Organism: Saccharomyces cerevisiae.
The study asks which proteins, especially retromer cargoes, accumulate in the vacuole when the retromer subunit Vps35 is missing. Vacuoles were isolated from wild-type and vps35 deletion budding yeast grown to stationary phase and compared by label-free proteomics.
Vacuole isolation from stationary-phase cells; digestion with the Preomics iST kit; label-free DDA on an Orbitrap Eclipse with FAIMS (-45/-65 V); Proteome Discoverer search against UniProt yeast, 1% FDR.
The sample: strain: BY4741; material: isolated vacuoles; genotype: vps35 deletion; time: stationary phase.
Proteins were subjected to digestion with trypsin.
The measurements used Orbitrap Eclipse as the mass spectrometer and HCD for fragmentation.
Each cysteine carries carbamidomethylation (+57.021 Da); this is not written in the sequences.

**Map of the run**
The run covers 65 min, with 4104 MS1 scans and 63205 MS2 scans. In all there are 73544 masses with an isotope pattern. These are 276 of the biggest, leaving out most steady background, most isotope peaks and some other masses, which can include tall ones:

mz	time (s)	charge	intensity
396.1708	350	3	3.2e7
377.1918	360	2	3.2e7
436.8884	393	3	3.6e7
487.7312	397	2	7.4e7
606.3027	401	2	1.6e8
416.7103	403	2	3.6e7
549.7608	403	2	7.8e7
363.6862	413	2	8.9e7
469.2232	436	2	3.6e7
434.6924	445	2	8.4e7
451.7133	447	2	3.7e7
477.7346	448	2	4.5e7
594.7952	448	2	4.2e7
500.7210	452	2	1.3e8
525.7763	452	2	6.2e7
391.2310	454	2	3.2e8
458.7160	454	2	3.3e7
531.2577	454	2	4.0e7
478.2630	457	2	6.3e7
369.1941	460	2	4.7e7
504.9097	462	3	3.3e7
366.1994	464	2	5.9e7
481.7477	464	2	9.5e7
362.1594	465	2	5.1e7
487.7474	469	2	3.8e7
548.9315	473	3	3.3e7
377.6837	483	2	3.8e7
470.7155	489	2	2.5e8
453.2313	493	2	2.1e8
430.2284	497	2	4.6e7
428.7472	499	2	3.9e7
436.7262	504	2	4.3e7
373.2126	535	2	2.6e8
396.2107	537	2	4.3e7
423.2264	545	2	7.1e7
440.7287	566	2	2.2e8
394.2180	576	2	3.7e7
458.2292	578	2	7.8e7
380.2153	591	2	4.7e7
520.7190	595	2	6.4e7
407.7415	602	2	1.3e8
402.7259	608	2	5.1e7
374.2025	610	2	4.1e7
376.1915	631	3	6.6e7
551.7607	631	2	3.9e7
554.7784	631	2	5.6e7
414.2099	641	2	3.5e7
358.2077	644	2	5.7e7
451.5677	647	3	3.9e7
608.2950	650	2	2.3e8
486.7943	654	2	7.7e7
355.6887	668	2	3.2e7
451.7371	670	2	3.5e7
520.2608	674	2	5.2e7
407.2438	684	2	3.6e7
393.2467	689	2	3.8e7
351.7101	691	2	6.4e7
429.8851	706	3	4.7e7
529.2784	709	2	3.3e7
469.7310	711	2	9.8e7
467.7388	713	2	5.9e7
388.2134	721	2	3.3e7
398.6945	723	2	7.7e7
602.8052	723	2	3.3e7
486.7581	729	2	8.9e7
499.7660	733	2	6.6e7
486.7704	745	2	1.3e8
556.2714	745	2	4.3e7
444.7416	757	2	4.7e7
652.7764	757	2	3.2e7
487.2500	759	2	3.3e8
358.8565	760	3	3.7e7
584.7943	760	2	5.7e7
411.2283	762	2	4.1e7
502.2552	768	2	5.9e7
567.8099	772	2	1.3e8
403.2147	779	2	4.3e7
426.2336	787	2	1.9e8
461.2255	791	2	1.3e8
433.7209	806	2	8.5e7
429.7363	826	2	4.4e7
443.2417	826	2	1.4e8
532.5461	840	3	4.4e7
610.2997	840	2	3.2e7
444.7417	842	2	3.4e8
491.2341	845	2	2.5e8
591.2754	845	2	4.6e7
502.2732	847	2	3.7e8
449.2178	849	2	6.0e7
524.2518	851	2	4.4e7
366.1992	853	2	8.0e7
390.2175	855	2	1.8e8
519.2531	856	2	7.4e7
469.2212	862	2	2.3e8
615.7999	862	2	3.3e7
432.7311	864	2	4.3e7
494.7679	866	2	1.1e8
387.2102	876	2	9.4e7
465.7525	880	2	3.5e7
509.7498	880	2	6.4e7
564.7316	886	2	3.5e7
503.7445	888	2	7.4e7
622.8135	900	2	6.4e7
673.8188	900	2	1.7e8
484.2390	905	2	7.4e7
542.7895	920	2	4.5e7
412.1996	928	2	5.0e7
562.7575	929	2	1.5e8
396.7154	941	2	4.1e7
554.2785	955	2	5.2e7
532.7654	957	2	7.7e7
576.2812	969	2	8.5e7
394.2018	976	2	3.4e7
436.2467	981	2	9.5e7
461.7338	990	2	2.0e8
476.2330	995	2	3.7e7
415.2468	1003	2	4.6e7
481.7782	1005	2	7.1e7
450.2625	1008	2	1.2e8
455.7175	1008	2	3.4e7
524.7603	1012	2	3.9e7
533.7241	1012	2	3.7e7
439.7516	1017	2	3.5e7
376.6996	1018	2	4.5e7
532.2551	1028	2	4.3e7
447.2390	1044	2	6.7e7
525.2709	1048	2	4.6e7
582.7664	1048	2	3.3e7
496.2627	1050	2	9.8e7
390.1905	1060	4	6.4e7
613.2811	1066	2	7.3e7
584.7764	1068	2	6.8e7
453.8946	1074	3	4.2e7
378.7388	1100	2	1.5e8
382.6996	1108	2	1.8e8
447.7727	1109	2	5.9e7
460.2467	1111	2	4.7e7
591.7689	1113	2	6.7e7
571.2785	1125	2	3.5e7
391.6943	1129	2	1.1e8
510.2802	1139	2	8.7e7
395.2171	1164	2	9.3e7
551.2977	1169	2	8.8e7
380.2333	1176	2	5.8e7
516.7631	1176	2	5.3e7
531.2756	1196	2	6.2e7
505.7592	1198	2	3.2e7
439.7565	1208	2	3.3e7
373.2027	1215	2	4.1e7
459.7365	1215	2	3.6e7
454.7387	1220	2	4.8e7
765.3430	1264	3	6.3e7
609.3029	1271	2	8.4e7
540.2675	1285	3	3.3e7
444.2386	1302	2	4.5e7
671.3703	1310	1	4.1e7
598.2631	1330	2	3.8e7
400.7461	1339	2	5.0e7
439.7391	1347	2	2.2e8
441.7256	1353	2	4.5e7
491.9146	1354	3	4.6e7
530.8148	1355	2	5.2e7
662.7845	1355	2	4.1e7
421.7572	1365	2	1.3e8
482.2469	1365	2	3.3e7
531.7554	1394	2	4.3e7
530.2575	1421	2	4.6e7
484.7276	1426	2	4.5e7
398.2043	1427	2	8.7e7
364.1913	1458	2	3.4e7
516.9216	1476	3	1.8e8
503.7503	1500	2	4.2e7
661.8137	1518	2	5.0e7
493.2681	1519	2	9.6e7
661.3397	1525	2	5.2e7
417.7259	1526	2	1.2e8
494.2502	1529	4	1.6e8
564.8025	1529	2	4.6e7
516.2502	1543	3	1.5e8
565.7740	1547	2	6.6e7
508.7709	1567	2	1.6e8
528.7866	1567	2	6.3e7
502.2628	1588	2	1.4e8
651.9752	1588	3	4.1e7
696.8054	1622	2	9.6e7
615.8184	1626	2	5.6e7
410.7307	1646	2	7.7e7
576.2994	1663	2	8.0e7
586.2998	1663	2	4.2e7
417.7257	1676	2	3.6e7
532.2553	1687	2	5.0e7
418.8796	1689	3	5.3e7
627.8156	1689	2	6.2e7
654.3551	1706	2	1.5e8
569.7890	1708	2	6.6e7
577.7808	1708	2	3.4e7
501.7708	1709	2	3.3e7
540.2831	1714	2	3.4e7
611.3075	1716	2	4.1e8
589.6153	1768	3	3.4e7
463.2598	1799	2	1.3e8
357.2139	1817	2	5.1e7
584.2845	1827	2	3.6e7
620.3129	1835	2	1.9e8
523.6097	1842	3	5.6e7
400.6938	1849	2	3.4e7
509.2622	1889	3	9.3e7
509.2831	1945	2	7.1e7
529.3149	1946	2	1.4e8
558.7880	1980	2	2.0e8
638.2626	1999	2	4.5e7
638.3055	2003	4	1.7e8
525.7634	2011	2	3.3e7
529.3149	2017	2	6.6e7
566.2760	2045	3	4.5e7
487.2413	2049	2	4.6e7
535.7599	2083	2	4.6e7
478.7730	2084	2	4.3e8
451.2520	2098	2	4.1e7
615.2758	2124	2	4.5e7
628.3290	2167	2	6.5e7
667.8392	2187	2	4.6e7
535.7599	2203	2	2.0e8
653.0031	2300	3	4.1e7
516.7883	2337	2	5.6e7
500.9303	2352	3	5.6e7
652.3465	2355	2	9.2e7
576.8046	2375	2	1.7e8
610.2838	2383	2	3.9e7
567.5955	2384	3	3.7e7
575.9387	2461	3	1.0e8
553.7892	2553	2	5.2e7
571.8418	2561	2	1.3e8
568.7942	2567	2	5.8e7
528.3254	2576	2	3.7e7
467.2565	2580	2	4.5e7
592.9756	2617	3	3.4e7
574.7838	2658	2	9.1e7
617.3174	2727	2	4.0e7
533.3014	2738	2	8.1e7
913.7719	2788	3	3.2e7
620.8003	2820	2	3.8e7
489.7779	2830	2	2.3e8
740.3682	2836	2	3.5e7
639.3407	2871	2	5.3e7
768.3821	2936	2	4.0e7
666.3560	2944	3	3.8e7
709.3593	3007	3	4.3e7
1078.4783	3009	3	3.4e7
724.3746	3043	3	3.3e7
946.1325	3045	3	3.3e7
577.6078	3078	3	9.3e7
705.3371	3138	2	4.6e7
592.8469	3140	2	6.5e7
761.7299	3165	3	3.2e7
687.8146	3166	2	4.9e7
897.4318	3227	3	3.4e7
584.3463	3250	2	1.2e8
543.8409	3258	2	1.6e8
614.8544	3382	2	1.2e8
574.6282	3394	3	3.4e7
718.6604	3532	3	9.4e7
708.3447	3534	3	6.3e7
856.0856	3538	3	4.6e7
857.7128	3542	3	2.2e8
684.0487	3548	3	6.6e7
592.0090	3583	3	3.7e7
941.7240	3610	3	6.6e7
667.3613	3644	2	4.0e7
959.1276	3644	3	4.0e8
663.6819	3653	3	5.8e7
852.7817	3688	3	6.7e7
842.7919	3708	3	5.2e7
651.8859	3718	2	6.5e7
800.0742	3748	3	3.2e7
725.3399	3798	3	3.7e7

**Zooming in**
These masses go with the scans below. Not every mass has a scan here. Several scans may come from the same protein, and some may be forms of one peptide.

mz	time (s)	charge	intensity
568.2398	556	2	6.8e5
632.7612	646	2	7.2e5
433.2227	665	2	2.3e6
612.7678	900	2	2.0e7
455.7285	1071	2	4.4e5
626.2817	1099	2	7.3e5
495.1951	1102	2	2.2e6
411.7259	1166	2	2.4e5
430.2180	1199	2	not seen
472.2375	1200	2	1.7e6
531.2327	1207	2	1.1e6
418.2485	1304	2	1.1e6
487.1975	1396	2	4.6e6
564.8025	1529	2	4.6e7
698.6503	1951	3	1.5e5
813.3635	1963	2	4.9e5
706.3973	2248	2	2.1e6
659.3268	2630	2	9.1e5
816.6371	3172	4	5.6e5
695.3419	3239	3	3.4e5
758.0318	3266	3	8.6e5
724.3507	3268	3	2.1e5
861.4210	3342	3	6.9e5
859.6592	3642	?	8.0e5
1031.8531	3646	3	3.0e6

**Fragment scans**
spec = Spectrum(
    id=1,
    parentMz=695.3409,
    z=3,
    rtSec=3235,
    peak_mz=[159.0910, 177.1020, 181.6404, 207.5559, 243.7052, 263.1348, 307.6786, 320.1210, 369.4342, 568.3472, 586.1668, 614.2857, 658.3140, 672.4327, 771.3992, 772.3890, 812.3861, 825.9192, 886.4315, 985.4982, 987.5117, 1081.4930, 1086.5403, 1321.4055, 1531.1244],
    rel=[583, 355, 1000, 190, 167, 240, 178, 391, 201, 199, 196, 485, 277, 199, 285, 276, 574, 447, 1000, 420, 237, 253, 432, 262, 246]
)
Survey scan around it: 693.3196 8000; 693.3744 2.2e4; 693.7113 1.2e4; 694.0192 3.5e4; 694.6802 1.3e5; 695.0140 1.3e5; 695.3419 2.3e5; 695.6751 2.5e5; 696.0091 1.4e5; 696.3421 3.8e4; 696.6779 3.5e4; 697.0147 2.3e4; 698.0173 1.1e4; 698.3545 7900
Interpretation: INRDDPTWTVDLFNSYK
Probability correct: 0.90
Peak identities:
immonium W: 159.0910
b(5): 614.2857
y(5): 658.3140
y(6): 771.3992
b(7): 812.3861
y(7): 886.4315
y(8): 985.4982
b(9)-18: 1081.4930
y(9): 1086.5403

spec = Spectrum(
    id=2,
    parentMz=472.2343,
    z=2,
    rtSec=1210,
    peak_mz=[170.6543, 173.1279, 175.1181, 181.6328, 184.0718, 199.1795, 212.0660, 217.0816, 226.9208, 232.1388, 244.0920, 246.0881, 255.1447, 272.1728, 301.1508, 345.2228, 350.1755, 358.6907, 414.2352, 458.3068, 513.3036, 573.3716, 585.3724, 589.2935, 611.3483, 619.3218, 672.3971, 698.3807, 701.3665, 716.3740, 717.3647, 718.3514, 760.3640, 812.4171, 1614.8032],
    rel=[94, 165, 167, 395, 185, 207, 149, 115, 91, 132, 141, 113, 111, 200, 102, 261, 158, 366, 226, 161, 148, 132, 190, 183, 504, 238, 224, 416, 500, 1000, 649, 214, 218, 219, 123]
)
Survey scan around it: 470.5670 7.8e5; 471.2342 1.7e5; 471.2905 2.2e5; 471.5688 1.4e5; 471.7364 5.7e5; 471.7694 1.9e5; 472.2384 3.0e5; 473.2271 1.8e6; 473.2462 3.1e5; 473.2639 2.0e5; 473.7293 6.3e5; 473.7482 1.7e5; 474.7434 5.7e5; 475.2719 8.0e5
Interpretation: MNSPELPR
Probability correct: 0.99
Peak identities:
y(1): 175.1181
b(2): 246.0881
y(2)-17: 255.1447
y(2): 272.1728
y(5): 611.3483
y(6): 698.3807
y(7): 812.4171

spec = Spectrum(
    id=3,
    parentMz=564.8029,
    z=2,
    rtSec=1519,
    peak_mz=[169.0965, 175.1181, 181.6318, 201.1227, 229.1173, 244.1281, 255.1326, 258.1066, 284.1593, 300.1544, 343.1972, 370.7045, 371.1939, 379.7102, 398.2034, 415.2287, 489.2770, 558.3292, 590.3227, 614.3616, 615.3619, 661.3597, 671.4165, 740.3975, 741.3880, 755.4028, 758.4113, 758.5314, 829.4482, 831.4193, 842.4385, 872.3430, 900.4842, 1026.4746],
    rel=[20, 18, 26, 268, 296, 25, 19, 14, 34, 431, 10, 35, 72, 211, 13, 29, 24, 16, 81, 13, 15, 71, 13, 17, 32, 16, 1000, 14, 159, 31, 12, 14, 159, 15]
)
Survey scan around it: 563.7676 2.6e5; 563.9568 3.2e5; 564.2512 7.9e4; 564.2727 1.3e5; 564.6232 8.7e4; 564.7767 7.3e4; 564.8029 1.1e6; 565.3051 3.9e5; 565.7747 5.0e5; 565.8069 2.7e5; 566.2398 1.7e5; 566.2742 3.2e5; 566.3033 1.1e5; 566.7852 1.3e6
Interpretation: DLAAPATSINR
Probability correct: 0.99
Peak identities:
internal AP: 169.0965
y(1): 175.1181
a(2): 201.1227
b(2): 229.1173
b(3): 300.1544
a(4): 343.1972
y(7)-18^2: 370.7045
b(4): 371.1939
y(7)^2: 379.7102
y(8)^2: 415.2287
y(4): 489.2770
y(5): 590.3227
y(6): 661.3597
y(7)-18: 740.3975
y(7)-17: 741.3880
y(7): 758.4113
y(8): 829.4482
y(9): 900.4842

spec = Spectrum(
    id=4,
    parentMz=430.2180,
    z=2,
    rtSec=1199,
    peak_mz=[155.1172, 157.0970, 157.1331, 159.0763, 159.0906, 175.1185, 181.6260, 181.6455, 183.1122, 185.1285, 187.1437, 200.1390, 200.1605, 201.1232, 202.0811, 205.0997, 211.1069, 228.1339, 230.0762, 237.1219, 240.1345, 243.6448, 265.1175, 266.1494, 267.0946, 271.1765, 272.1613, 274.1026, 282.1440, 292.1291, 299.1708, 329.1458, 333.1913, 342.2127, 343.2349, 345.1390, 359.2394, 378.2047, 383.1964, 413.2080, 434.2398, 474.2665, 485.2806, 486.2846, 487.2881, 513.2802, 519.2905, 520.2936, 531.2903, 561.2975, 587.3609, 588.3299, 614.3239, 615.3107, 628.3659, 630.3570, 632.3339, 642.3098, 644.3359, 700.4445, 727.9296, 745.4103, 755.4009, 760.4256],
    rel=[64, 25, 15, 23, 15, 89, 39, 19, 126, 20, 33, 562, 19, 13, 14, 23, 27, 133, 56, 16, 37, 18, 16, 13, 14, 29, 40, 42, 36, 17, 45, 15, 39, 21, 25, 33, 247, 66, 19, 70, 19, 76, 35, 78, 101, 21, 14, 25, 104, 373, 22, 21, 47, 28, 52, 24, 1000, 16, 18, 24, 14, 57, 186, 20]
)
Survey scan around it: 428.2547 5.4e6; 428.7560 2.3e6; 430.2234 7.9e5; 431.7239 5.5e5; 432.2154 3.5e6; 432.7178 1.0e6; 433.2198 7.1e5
Interpretation: NDVPTWK
Probability correct: 0.90
Peak identities:
immonium W: 159.0906
a(2): 202.0811
b(2): 230.0762
y(4)^2: 266.1494
b(3): 329.1458
y(2): 333.1913
y(3): 434.2398
y(4)-18: 513.2802
y(4): 531.2903
y(5): 630.3570
Likely co-fragmented peptide: NLASDALR (2+), giving y(1) 175.1185, b(2) 228.1339, b(3) 299.1708, y(3) 359.2394, y(4) 474.2665, y(5) 561.2975, y(6) 632.3339

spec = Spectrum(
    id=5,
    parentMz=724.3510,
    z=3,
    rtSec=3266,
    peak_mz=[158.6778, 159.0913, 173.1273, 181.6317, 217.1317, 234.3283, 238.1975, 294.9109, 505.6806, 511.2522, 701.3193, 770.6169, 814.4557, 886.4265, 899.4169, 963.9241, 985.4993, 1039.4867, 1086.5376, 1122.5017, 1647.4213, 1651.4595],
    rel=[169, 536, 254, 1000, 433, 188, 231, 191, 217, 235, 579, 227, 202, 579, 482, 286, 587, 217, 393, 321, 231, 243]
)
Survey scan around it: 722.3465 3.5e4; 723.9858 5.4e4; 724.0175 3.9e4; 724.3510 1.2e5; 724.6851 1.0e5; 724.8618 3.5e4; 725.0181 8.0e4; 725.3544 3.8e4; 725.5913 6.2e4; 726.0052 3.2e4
Against scan 1, this peptide measures about 87.03 Da heavier. Shared peaks include scan 1's y(7), y(8) and y(9). Moved by the same mass: that scan's b(5) to 701.3193 (b(6) here), b(7) to 899.4169 (b(8) here).
Interpretation: SINRDDPTWTVDLFNSYK
Probability correct: 0.90
Peak identities:
immonium W: 159.0913
a(2): 173.1273
y(4): 511.2522
b(6): 701.3193
y(7): 886.4265
b(8): 899.4169
y(8): 985.4993
y(9): 1086.5376

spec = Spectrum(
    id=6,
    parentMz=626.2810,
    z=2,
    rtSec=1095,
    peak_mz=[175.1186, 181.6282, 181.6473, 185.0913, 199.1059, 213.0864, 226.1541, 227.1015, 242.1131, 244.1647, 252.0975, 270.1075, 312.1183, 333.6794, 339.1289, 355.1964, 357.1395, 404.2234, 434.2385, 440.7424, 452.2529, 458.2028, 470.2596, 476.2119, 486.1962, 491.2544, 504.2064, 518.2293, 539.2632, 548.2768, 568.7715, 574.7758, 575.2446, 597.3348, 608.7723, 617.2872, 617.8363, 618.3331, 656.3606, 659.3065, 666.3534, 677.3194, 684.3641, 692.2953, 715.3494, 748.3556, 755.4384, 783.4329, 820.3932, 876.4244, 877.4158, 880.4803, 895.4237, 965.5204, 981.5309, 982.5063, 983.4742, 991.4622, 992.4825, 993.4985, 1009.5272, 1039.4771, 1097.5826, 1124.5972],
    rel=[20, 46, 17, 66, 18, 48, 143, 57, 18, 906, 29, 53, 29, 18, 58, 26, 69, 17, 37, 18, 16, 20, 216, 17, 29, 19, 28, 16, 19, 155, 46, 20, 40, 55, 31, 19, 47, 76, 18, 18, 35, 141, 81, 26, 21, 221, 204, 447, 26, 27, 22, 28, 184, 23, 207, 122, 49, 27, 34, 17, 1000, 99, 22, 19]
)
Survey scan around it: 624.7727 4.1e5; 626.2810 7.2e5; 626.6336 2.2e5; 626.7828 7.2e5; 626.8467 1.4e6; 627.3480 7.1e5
Interpretation: DPGSFAEGSGATR
Probability correct: 0.99
Peak identities:
y(1): 175.1186
a(2): 185.0913
b(2): 213.0864
a(3): 242.1131
b(3)-18: 252.0975
b(3): 270.1075
b(4)-18: 339.1289
b(4): 357.1395
y(4): 404.2234
a(5): 476.2119
b(5)-18: 486.1962
y(5): 491.2544
b(5): 504.2064
y(6): 548.2768
y(12)^2: 568.7715
b(6): 575.2446
y(7)-18: 659.3065
y(7): 677.3194
y(8): 748.3556
y(9)-18: 877.4158
y(9): 895.4237
y(11): 1039.4771

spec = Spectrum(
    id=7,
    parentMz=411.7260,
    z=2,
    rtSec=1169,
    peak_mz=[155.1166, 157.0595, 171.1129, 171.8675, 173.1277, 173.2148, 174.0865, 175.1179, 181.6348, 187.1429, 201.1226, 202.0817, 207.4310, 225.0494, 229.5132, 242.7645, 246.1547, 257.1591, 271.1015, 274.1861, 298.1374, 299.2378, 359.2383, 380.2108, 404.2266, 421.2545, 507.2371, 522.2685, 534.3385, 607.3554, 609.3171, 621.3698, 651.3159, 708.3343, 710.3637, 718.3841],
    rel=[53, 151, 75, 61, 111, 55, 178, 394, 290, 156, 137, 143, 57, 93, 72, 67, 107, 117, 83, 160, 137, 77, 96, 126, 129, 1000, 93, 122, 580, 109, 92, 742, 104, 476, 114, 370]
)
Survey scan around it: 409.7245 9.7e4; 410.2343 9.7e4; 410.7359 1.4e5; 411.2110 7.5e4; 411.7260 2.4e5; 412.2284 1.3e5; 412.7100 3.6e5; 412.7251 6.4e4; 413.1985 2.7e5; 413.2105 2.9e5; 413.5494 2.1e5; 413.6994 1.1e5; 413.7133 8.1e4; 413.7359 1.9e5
Interpretation: NSSIFVR
Probability correct: 0.99
Peak identities:
internal SI-28: 173.1277
a(2): 174.0865
y(1): 175.1179
internal SI: 201.1226
b(2): 202.0817
y(2)-17: 257.1591
b(3)-18: 271.1015
y(2): 274.1861
y(3)-17: 404.2266
y(3): 421.2545
y(4): 534.3385
y(5): 621.3698

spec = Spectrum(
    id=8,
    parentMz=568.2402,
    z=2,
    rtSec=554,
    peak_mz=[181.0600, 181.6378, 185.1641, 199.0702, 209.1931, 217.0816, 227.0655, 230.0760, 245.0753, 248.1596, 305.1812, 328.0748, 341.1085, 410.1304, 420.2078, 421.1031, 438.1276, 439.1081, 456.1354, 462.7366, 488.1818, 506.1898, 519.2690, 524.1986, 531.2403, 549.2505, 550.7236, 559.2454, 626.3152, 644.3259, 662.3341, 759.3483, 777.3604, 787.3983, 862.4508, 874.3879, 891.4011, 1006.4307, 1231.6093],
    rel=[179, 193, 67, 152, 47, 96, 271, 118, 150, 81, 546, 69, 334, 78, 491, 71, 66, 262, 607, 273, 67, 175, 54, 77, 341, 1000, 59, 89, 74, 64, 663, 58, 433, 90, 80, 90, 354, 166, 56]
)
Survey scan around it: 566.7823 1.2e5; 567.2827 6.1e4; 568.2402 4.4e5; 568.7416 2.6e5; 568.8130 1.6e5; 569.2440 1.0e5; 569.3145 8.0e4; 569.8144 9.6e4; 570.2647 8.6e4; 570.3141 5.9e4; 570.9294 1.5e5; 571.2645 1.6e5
Interpretation: EDNDLEDGTK
Probability correct: 0.99
Peak identities:
a(2): 217.0816
b(2)-18: 227.0655
internal DN: 230.0760
b(2): 245.0753
y(2): 248.1596
y(3): 305.1812
b(3)-18: 341.1085
y(4): 420.2078
b(4)-18: 456.1354
y(5)-18: 531.2403
y(5): 549.2505
y(6)-18: 644.3259
y(6): 662.3341
y(7)-18: 759.3483
y(7): 777.3604
y(8): 891.4011
y(9): 1006.4307

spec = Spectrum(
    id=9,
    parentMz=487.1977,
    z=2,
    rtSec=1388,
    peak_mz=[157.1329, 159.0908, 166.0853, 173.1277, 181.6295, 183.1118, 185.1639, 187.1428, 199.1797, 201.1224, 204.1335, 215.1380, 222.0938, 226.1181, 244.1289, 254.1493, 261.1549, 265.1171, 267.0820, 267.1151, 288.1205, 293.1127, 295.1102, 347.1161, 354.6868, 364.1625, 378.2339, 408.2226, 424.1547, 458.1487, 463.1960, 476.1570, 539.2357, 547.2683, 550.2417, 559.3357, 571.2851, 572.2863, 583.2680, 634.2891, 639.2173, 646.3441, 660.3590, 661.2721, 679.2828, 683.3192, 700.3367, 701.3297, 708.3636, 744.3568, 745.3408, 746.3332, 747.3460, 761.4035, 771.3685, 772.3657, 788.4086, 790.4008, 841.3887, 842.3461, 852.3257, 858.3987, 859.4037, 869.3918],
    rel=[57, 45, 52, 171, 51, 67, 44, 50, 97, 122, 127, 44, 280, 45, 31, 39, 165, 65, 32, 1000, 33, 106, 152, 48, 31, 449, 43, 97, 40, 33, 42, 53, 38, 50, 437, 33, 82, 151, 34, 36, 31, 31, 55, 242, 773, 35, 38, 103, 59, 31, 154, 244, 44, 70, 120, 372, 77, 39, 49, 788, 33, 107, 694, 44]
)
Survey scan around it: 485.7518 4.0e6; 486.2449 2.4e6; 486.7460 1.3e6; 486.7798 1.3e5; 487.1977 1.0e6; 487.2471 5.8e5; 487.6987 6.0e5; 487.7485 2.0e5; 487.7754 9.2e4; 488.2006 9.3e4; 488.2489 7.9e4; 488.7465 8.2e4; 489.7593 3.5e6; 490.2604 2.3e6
Interpretation: MYEWCGK
Probability correct: 0.98
Peak identities:
immonium W: 159.0908
y(2): 204.1335
internal YE-28: 265.1171
a(2): 267.1151
internal YE: 293.1127
b(2): 295.1102
internal WC: 347.1161
y(3): 364.1625
b(3): 424.1547
internal EWC-18: 458.1487
internal EWC: 476.1570
y(4): 550.2417
internal YEWC: 639.2173
y(5)-18: 661.2721
y(5): 679.2828
y(6): 842.3461

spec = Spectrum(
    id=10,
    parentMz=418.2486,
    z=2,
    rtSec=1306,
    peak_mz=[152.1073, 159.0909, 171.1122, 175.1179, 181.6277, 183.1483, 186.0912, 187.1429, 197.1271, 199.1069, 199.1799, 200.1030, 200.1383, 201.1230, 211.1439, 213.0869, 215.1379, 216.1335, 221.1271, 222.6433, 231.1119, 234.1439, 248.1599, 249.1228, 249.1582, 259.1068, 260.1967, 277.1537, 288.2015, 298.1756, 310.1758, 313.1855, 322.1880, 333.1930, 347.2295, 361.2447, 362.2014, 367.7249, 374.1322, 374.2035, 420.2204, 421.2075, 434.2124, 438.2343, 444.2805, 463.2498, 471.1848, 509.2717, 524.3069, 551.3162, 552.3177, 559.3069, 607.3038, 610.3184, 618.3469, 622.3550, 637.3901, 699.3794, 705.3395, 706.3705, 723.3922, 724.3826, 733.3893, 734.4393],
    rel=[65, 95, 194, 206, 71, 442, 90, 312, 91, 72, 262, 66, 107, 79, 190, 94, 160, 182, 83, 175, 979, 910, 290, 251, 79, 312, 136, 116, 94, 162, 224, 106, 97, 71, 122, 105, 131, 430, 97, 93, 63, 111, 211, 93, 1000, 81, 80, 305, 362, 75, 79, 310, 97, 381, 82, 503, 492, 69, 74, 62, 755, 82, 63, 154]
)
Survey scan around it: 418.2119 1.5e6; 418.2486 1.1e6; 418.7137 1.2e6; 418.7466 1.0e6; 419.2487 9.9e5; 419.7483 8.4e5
Interpretation: TPLYLTK
Probability correct: 0.80
Peak identities:
a(2): 171.1122
b(2): 199.1069
y(2): 248.1599
y(3): 361.2447
y(6)^2: 367.7249
y(4): 524.3069
y(5): 637.3901
y(6): 734.4393

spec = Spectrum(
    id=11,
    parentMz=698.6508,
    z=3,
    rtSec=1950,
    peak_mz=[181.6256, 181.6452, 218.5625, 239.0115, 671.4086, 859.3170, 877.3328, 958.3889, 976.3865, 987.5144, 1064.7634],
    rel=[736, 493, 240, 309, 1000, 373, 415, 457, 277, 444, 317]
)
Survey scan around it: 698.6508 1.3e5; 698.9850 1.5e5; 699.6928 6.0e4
Interpretation: FSHDSSESVMDSNPNLLSK
Probability correct: 0.60
Peak identities:
y(6): 671.4086
b(8)-18: 859.3170
b(8): 877.3328
b(9)-18: 958.3889
b(9): 976.3865
y(9): 987.5144

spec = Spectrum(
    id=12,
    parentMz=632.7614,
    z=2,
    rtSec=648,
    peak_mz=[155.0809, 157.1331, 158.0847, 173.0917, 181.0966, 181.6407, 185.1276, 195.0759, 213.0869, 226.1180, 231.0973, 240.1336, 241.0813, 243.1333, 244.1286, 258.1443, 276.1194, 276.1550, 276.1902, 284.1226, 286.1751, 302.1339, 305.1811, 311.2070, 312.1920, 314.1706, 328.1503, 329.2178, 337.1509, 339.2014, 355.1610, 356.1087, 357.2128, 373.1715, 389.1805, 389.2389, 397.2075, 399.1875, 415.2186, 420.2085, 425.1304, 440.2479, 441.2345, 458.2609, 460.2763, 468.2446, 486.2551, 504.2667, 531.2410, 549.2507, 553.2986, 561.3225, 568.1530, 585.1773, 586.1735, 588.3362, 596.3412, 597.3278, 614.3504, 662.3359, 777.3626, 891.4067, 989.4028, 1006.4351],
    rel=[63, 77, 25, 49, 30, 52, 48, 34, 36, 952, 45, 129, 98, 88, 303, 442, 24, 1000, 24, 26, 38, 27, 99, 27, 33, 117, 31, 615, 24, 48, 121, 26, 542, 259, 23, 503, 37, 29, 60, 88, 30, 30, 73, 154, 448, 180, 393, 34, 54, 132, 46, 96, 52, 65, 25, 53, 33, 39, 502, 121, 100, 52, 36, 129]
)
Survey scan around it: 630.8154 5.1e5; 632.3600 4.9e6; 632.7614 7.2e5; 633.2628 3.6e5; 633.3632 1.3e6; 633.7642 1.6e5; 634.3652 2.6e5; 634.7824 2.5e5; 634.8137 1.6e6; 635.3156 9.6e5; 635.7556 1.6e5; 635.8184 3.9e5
Against scan 8, the neutral mass is about 129.04 Da heavier. Recurring here: scan 8's y(3), y(4), y(5), y(6), y(7), y(8) and y(9).
Interpretation: EEDNDLEDGTK
Probability correct: 0.90
Peak identities:
a(2): 231.0973
b(2)-18: 241.0813
y(3): 305.1811
b(3)-18: 356.1087
y(7)^2: 389.1805
y(4): 420.2085
y(5)-18: 531.2410
y(5): 549.2507
b(5)-18: 585.1773
y(6): 662.3359
y(7): 777.3626
y(8): 891.4067
y(9)-17: 989.4028
y(9): 1006.4351

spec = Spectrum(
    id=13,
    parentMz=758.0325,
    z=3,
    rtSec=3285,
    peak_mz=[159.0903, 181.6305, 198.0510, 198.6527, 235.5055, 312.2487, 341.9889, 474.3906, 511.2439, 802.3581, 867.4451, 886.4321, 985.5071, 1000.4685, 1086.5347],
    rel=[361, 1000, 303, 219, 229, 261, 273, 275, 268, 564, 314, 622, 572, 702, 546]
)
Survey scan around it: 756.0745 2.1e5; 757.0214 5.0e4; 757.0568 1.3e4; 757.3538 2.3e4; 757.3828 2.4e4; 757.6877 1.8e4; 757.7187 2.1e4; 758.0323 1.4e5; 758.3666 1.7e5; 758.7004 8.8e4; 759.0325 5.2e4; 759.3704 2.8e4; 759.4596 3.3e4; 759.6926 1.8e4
Compared with scan 5, this peptide measures about 101.04 Da heavier. The two peak together, so the shorter may have broken off the longer in the ion source. The peaks in common include that scan's y(4), y(7), y(8) and y(9). Moved by the same mass: that scan's b(6) to 802.3581 (b(7) here), b(8) to 1000.4685 (b(9) here).
Interpretation: TSINRDDPTWTVDLFNSYK
Probability correct: 0.90
Peak identities:
immonium W: 159.0903
y(4): 511.2439
b(7): 802.3581
y(7): 886.4321
y(8): 985.5071
b(9): 1000.4685
y(9): 1086.5347

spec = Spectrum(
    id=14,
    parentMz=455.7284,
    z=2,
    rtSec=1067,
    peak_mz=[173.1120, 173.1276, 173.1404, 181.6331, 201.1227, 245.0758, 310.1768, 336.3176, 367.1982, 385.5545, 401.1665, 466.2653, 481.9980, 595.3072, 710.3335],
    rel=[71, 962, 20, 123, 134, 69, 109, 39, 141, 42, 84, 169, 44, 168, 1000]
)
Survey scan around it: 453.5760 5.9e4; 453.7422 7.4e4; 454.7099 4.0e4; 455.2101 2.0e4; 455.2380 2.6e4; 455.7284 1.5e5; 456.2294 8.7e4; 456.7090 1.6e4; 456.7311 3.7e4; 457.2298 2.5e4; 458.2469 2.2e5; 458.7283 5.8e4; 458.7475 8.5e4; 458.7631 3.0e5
Interpretation: SLDEVGYK
Probability correct: 0.99
Peak identities:
a(2): 173.1276
b(2): 201.1227
internal DE: 245.0758
y(2): 310.1768
y(3): 367.1982
internal DEVG: 401.1665
y(4): 466.2653
y(5): 595.3072
y(6): 710.3335

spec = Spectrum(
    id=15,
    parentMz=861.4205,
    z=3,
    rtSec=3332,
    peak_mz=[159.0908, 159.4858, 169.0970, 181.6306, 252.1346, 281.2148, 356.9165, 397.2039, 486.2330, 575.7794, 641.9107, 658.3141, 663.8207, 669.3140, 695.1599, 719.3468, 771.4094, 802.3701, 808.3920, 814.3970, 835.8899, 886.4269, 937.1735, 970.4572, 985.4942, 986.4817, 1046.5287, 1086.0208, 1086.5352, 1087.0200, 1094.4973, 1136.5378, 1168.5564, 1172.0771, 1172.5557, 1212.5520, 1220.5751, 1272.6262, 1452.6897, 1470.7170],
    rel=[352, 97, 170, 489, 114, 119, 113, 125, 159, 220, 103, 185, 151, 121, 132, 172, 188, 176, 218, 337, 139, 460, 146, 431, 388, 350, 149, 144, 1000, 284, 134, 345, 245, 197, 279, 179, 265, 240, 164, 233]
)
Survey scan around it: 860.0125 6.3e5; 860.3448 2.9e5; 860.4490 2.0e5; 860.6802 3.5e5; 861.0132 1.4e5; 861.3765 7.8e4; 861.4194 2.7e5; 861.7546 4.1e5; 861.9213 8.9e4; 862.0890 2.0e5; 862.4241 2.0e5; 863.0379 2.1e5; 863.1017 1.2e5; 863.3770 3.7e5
Compared with scan 13, this peptide measures about 310.16 Da heavier. Recurring here: that scan's y(7), y(8) and y(9).
Interpretation: AAPATSINRDDPTWTVDLFNSYK
Probability correct: 0.99
Peak identities:
immonium W: 159.0908
internal AP: 169.0970
y(3): 397.2039
internal PTWT: 486.2330
y(5): 658.3141
y(6): 771.4094
y(7): 886.4269
y(8): 985.4942
y(18)^2: 1086.0208
y(9): 1086.5352
b(11)-18: 1094.4973
y(19)^2: 1136.5378
y(20)^2: 1172.0771
y(21)^2: 1220.5751
y(10): 1272.6262
y(12)-18: 1452.6897
y(12): 1470.7170

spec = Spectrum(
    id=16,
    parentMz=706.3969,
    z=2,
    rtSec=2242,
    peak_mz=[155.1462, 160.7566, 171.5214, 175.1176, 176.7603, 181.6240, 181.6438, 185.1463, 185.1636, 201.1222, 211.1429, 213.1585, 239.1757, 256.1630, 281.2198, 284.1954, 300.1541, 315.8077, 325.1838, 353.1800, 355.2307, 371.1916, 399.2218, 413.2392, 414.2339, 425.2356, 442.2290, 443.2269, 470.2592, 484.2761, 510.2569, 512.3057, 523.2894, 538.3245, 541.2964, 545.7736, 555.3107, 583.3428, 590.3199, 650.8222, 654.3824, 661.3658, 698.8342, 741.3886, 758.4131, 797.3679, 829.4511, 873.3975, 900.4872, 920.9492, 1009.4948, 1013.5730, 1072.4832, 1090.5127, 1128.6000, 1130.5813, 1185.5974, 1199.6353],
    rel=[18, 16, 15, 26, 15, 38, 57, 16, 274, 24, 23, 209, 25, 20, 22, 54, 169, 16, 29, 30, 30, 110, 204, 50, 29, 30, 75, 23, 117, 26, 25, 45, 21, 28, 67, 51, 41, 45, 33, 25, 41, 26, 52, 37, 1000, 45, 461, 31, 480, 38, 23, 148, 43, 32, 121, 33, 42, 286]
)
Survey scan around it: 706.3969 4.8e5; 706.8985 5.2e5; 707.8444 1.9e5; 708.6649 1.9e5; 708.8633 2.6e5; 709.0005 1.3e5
Against scan 3, the neutral mass is about 283.19 Da heavier. Recurring here: scan 3's y(1), y(5), y(6), y(7), y(8) and y(9). Moved by the same mass: scan 3's b(2) to 512.3057 (b(5) here), b(3) to 583.3428 (b(6) here), b(4) to 654.3824 (b(7) here).
Interpretation: VIADLAAPATSINR
Probability correct: 0.99
Peak identities:
y(1): 175.1176
a(2): 185.1636
internal SI: 201.1222
b(2): 213.1585
internal LAA: 256.1630
b(3): 284.1954
internal IAD: 300.1541
y(7)-17^2: 371.1916
b(4): 399.2218
internal IADL: 413.2392
y(9)-17^2: 442.2290
internal PATSI: 470.2592
b(5): 512.3057
b(6): 583.3428
y(5): 590.3199
b(7): 654.3824
y(6): 661.3658
y(7)-17: 741.3886
y(7): 758.4131
y(8): 829.4511
y(9): 900.4872
y(10): 1013.5730
y(11): 1128.6000
y(12): 1199.6353

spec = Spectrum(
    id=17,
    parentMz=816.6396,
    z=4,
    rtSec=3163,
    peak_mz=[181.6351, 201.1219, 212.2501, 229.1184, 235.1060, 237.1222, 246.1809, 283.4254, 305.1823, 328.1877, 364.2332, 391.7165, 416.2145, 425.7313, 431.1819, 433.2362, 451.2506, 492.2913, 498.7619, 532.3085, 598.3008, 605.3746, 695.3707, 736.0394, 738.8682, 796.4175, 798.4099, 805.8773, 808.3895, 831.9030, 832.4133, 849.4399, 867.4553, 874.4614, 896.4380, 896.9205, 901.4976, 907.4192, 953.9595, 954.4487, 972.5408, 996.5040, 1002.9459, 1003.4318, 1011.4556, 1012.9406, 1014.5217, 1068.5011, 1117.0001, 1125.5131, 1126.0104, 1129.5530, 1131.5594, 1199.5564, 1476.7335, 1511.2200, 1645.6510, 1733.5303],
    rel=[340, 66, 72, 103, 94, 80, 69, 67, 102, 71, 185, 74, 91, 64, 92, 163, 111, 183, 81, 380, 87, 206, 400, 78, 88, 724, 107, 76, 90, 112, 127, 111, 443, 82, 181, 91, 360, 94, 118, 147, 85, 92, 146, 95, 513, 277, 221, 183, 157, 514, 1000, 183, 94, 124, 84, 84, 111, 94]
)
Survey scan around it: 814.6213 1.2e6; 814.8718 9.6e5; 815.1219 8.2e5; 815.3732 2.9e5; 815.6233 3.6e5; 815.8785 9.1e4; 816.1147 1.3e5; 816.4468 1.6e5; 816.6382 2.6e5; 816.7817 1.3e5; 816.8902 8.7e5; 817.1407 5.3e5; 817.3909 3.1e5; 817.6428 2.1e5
Interpretation: LIHQIYNSNQHQWEDDLDFATYVQGTK
Probability correct: 0.99
Peak identities:
internal DL-28: 201.1219
internal DL: 229.1184
y(3): 305.1823
b(3): 364.2332
y(4)-17: 416.2145
y(4): 433.2362
b(4): 492.2913
y(9)-18^2: 498.7619
y(5): 532.3085
b(5): 605.3746
y(6): 695.3707
b(12)^2: 738.8682
y(7): 796.4175
b(13)^2: 831.9030
y(8)-18: 849.4399
y(8): 867.4553
b(14)^2: 896.4380
y(9)-18: 996.5040
b(16)-17^2: 1002.9459
b(16)^2: 1011.4556
y(9): 1014.5217
b(18)-17^2: 1117.0001
b(18)^2: 1125.5131
b(18)^2 13C: 1126.0104
y(10): 1129.5530
b(12): 1476.7335

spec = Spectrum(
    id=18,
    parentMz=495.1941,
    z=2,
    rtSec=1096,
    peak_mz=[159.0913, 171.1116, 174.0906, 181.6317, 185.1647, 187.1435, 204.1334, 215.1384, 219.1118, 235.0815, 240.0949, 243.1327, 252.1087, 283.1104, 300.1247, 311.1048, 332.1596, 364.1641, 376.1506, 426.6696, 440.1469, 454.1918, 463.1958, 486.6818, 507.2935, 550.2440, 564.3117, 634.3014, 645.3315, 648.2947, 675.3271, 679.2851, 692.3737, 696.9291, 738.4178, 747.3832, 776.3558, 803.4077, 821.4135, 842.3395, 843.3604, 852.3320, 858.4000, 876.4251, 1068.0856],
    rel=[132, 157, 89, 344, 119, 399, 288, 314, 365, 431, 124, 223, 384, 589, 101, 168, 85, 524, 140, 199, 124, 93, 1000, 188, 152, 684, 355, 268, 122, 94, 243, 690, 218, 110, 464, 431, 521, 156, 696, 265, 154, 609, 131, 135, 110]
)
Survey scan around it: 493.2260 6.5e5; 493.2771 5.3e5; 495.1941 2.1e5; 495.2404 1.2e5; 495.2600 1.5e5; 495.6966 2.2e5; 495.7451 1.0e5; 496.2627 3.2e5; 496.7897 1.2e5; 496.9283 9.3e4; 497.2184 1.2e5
Against scan 9, the neutral mass is about 15.99 Da heavier. Shared peaks include scan 9's y(2), y(3), y(4), y(5) and y(6). Moved by the same mass: that scan's b(2) to 311.1048, b(3) to 440.1469.
Interpretation: M(+15.99)YEWCGK
Probability correct: 0.99
Peak identities:
immonium W: 159.0913
y(2): 204.1334
a(2): 283.1104
b(2): 311.1048
y(3): 364.1641
b(3)-64: 376.1506
b(3): 440.1469
parent-64^2: 463.1958
parent-17^2: 486.6818
y(4): 550.2440
y(5): 679.2851
y(6): 842.3395

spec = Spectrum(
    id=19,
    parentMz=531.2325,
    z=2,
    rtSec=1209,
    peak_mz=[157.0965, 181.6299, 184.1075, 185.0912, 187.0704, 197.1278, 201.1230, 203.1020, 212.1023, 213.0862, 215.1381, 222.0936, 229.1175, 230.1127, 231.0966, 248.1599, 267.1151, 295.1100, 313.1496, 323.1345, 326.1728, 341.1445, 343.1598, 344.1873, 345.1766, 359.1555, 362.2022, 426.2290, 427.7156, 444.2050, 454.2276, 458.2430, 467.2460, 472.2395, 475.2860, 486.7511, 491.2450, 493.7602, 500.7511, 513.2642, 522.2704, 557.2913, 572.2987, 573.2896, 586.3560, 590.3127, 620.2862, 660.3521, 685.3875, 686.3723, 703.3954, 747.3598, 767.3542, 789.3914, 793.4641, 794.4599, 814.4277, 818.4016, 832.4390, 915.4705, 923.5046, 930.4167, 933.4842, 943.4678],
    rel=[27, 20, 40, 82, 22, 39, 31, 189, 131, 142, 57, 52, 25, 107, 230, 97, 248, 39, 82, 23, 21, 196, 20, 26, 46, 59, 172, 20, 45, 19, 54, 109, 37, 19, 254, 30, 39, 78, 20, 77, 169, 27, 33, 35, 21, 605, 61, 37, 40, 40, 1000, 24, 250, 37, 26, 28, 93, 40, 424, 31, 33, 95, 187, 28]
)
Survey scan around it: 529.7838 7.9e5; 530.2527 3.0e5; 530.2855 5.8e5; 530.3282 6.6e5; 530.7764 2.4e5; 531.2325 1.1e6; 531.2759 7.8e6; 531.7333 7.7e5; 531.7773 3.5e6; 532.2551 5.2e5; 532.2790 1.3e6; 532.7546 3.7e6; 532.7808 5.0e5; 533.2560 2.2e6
Interpretation: MYFEETNK
Probability correct: 0.85
Peak identities:
a(2): 267.1151
b(2): 295.1100
y(3)-17: 345.1766
y(3): 362.2022
y(4): 491.2450
y(5): 620.2862
y(6): 767.3542
y(7): 930.4167

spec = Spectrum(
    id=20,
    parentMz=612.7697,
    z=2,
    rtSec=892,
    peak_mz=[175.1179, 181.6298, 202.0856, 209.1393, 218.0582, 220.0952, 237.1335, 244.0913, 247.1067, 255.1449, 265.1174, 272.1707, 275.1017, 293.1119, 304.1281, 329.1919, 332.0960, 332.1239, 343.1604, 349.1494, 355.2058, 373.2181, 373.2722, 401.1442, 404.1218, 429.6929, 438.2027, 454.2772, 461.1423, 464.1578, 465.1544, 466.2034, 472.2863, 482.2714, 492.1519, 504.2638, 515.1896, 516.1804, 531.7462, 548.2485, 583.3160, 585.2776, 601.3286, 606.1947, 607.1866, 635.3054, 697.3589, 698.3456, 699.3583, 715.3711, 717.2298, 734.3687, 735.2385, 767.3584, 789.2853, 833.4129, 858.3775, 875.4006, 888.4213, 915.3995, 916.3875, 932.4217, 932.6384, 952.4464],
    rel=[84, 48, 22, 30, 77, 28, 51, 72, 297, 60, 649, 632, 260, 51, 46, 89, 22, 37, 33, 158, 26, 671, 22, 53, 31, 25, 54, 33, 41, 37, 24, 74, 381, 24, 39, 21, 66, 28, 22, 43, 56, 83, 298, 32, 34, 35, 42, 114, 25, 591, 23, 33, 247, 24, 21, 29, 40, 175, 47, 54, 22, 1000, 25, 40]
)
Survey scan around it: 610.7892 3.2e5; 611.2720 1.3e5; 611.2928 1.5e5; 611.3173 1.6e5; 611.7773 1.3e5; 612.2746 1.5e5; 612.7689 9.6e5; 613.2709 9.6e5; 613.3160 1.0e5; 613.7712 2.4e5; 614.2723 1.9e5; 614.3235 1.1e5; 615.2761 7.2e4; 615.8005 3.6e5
Interpretation: EYGCNEVTPR
Probability correct: 0.99
Peak identities:
y(1): 175.1179
internal GC: 218.0582
internal NE: 244.0913
y(2)-17: 255.1449
a(2): 265.1174
y(2): 272.1707
b(2)-18: 275.1017
b(2): 293.1119
b(3)-18: 332.1239
internal NEV: 343.1604
y(3)-18: 355.2058
y(3): 373.2181
internal CNE: 404.1218
y(7)-17^2: 429.6929
y(7)^2: 438.2027
y(4)-18: 454.2772
internal GCNE: 461.1423
y(4): 472.2863
b(4)-18: 492.1519
y(9)^2: 548.2485
y(5)-18: 583.3160
y(5): 601.3286
b(5)-18: 606.1947
y(6)-18: 697.3589
y(6)-17: 698.3456
y(6): 715.3711
b(6)-18: 735.2385
y(7)-17: 858.3775
y(7): 875.4006
y(8)-17: 915.3995
y(8): 932.4217

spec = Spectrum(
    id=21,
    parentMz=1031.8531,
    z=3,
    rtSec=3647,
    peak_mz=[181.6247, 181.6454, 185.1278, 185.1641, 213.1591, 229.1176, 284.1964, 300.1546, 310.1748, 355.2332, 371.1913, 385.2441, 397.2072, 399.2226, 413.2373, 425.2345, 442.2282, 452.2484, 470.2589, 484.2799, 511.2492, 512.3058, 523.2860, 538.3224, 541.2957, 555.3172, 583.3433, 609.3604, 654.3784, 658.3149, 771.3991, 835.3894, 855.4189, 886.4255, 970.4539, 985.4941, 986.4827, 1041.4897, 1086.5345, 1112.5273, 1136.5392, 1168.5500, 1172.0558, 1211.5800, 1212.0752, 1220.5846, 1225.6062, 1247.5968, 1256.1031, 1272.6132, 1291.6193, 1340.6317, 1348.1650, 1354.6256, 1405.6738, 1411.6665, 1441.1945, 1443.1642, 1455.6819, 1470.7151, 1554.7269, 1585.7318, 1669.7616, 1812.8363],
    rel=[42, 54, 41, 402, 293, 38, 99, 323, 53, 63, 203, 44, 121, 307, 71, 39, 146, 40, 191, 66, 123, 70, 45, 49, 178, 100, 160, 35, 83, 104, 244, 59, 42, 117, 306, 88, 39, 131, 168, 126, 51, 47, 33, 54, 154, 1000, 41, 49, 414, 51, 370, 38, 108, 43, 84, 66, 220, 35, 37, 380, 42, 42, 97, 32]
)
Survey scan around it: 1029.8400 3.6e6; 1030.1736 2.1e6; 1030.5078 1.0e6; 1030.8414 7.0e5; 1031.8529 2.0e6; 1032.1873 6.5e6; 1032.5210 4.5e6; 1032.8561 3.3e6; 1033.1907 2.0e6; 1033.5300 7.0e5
Relative to scan 15, this peptide measures about 511.30 Da heavier. Recurring here: scan 15's y(7), y(8), y(9), y(10), y(12), y(19)^2, y(20)^2 and y(21)^2.
Interpretation: VIADLAAPATSINRDDPTWTVDLFNSYK
Probability correct: 0.99
Peak identities:
internal IA: 185.1278
a(2): 185.1641
b(2): 213.1591
internal DL: 229.1176
b(3): 284.1964
internal IAD: 300.1546
y(2): 310.1748
internal ADLA: 371.1913
y(3): 397.2072
b(4): 399.2226
internal IADL: 413.2373
internal PATSI: 470.2589
y(4): 511.2492
b(5): 512.3058
b(6): 583.3433
b(7): 654.3784
y(5): 658.3149
y(6): 771.3991
y(7): 886.4255
y(8): 985.4941
y(9): 1086.5345
y(19)^2: 1136.5392
y(20)^2: 1172.0558
y(21)-18^2: 1211.5800
y(21)-17^2: 1212.0752
y(21)^2: 1220.5846
y(22)-17^2: 1247.5968
y(22)^2: 1256.1031
y(10): 1272.6132
y(23)^2: 1291.6193
y(24)^2: 1348.1650
y(25)^2: 1405.6738
y(26)^2: 1441.1945
y(12): 1470.7151
y(13): 1585.7318

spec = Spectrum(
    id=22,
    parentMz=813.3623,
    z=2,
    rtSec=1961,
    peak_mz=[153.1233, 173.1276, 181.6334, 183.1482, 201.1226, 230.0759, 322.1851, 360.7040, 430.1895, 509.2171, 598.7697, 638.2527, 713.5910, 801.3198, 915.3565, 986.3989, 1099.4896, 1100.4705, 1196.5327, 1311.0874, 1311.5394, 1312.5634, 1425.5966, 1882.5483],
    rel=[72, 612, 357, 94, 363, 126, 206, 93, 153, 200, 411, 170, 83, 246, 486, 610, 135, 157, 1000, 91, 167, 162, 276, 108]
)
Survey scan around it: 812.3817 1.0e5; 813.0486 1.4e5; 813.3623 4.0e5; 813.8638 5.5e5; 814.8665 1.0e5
Interpretation: TVNDPLANYESCSR
Probability correct: 0.99
Peak identities:
a(2): 173.1276
b(2): 201.1226
internal ND: 230.0759
b(4): 430.1895
y(4): 509.2171
y(10)^2: 598.7697
y(5): 638.2527
y(6): 801.3198
y(7): 915.3565
y(8): 986.3989
y(9): 1099.4896
b(10)-17: 1100.4705
y(10): 1196.5327
y(11): 1311.5394
y(12): 1425.5966

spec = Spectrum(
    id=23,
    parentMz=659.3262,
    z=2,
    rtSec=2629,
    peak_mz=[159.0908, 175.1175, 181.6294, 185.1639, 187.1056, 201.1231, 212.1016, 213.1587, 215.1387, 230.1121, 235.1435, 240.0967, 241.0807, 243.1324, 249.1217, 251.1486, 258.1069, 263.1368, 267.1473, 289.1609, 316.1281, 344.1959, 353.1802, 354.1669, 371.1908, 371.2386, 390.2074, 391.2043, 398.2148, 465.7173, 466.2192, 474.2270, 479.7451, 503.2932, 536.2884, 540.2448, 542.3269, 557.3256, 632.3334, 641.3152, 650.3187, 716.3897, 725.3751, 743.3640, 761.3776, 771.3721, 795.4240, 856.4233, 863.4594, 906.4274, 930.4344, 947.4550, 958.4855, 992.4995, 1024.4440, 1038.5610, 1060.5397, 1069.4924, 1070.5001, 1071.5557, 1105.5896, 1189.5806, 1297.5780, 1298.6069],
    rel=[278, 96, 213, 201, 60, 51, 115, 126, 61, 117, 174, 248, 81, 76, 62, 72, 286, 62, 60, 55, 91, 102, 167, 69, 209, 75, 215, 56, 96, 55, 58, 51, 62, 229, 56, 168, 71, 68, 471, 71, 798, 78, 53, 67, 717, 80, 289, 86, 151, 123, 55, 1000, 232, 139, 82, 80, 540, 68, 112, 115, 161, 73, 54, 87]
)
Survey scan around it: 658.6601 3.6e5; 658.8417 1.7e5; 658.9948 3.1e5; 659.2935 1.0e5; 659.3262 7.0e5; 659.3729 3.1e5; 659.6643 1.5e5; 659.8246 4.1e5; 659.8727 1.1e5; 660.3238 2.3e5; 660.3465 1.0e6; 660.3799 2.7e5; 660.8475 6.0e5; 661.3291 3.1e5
Interpretation: QEIWEEITNR
Probability correct: 0.99
Peak identities:
immonium W: 159.0908
y(1): 175.1175
internal IT: 215.1387
a(2): 230.1121
b(2)-18: 240.0967
b(2)-17: 241.0807
internal EI: 243.1324
b(2): 258.1069
y(2): 289.1609
internal WE: 316.1281
b(3)-18: 353.1802
b(3)-17: 354.1669
b(3): 371.1908
y(3): 390.2074
y(7)-17^2: 465.7173
y(7)-17^2 13C: 466.2192
y(7)^2: 474.2270
y(4): 503.2932
b(4)-17: 540.2448
y(5): 632.3334
parent-18^2: 650.3187
y(6)-18: 743.3640
y(6): 761.3776
y(7)-17: 930.4344
y(7): 947.4550
y(8): 1060.5397
y(9): 1189.5806

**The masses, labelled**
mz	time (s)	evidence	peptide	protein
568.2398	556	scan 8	EDNDLEDGTK	BAP3
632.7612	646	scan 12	EEDNDLEDGTK	BAP3
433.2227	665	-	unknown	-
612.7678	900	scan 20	EYGCNEVTPR	GAS1
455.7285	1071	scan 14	SLDEVGYK	BAP3
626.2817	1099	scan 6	DPGSFAEGSGATR	BAP3
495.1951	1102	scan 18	M(+15.99)YEWCGK	GAS1
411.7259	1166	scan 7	NSSIFVR	BAP3
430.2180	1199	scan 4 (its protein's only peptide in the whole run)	NDVPTWK	MRPL7 (rests on one peptide)
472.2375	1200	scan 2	MNSPELPR	ADR1
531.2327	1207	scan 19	MYFEETNK	GAS1
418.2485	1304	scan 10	TPLYLTK (uncertain)	MPS3, if the peptide is right
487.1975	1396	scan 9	MYEWCGK	GAS1
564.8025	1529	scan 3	DLAAPATSINR	GAS1
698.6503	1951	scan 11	FSHDSSESVMDSNPNLLSK (uncertain)	ADR1, if the peptide is right
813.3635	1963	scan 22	TVNDPLANYESCSR	GAS1
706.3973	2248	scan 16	VIADLAAPATSINR	GAS1
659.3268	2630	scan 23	QEIWEEITNR	MPS3
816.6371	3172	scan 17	LIHQIYNSNQHQWEDDLDFATYVQGTK	MPS3
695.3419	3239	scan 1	INRDDPTWTVDLFNSYK	GAS1
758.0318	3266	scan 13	TSINRDDPTWTVDLFNSYK	GAS1
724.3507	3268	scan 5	SINRDDPTWTVDLFNSYK	GAS1
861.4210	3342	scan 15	AAPATSINRDDPTWTVDLFNSYK	GAS1
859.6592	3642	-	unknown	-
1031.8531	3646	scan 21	VIADLAAPATSINRDDPTWTVDLFNSYK	GAS1

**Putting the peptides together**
- Scans 1, 3, 5, 9, 13, 15, 16, 18, 19, 20, 21 and 22: 11 peptides of 1,3-beta-glucanosyltransferase GAS1 (GAS1, P22146). These scans cover residues 63-76, 114-141, 230-236, 262-271 and 295-302 of its 559 residues.
- Scans 6, 7, 8, 12 and 14: 5 peptides of Valine amino-acid permease (BAP3, P41815). These scans cover residues 68-78, 269-281, 484-491 and 592-598 of its 604 residues.
- Scans 17 and 23: 2 peptides of Spindle pole body assembly component MPS3 (MPS3, P47069). These scans cover residues 378-387 and 418-444 of its 682 residues. Scan 10 may belong here too.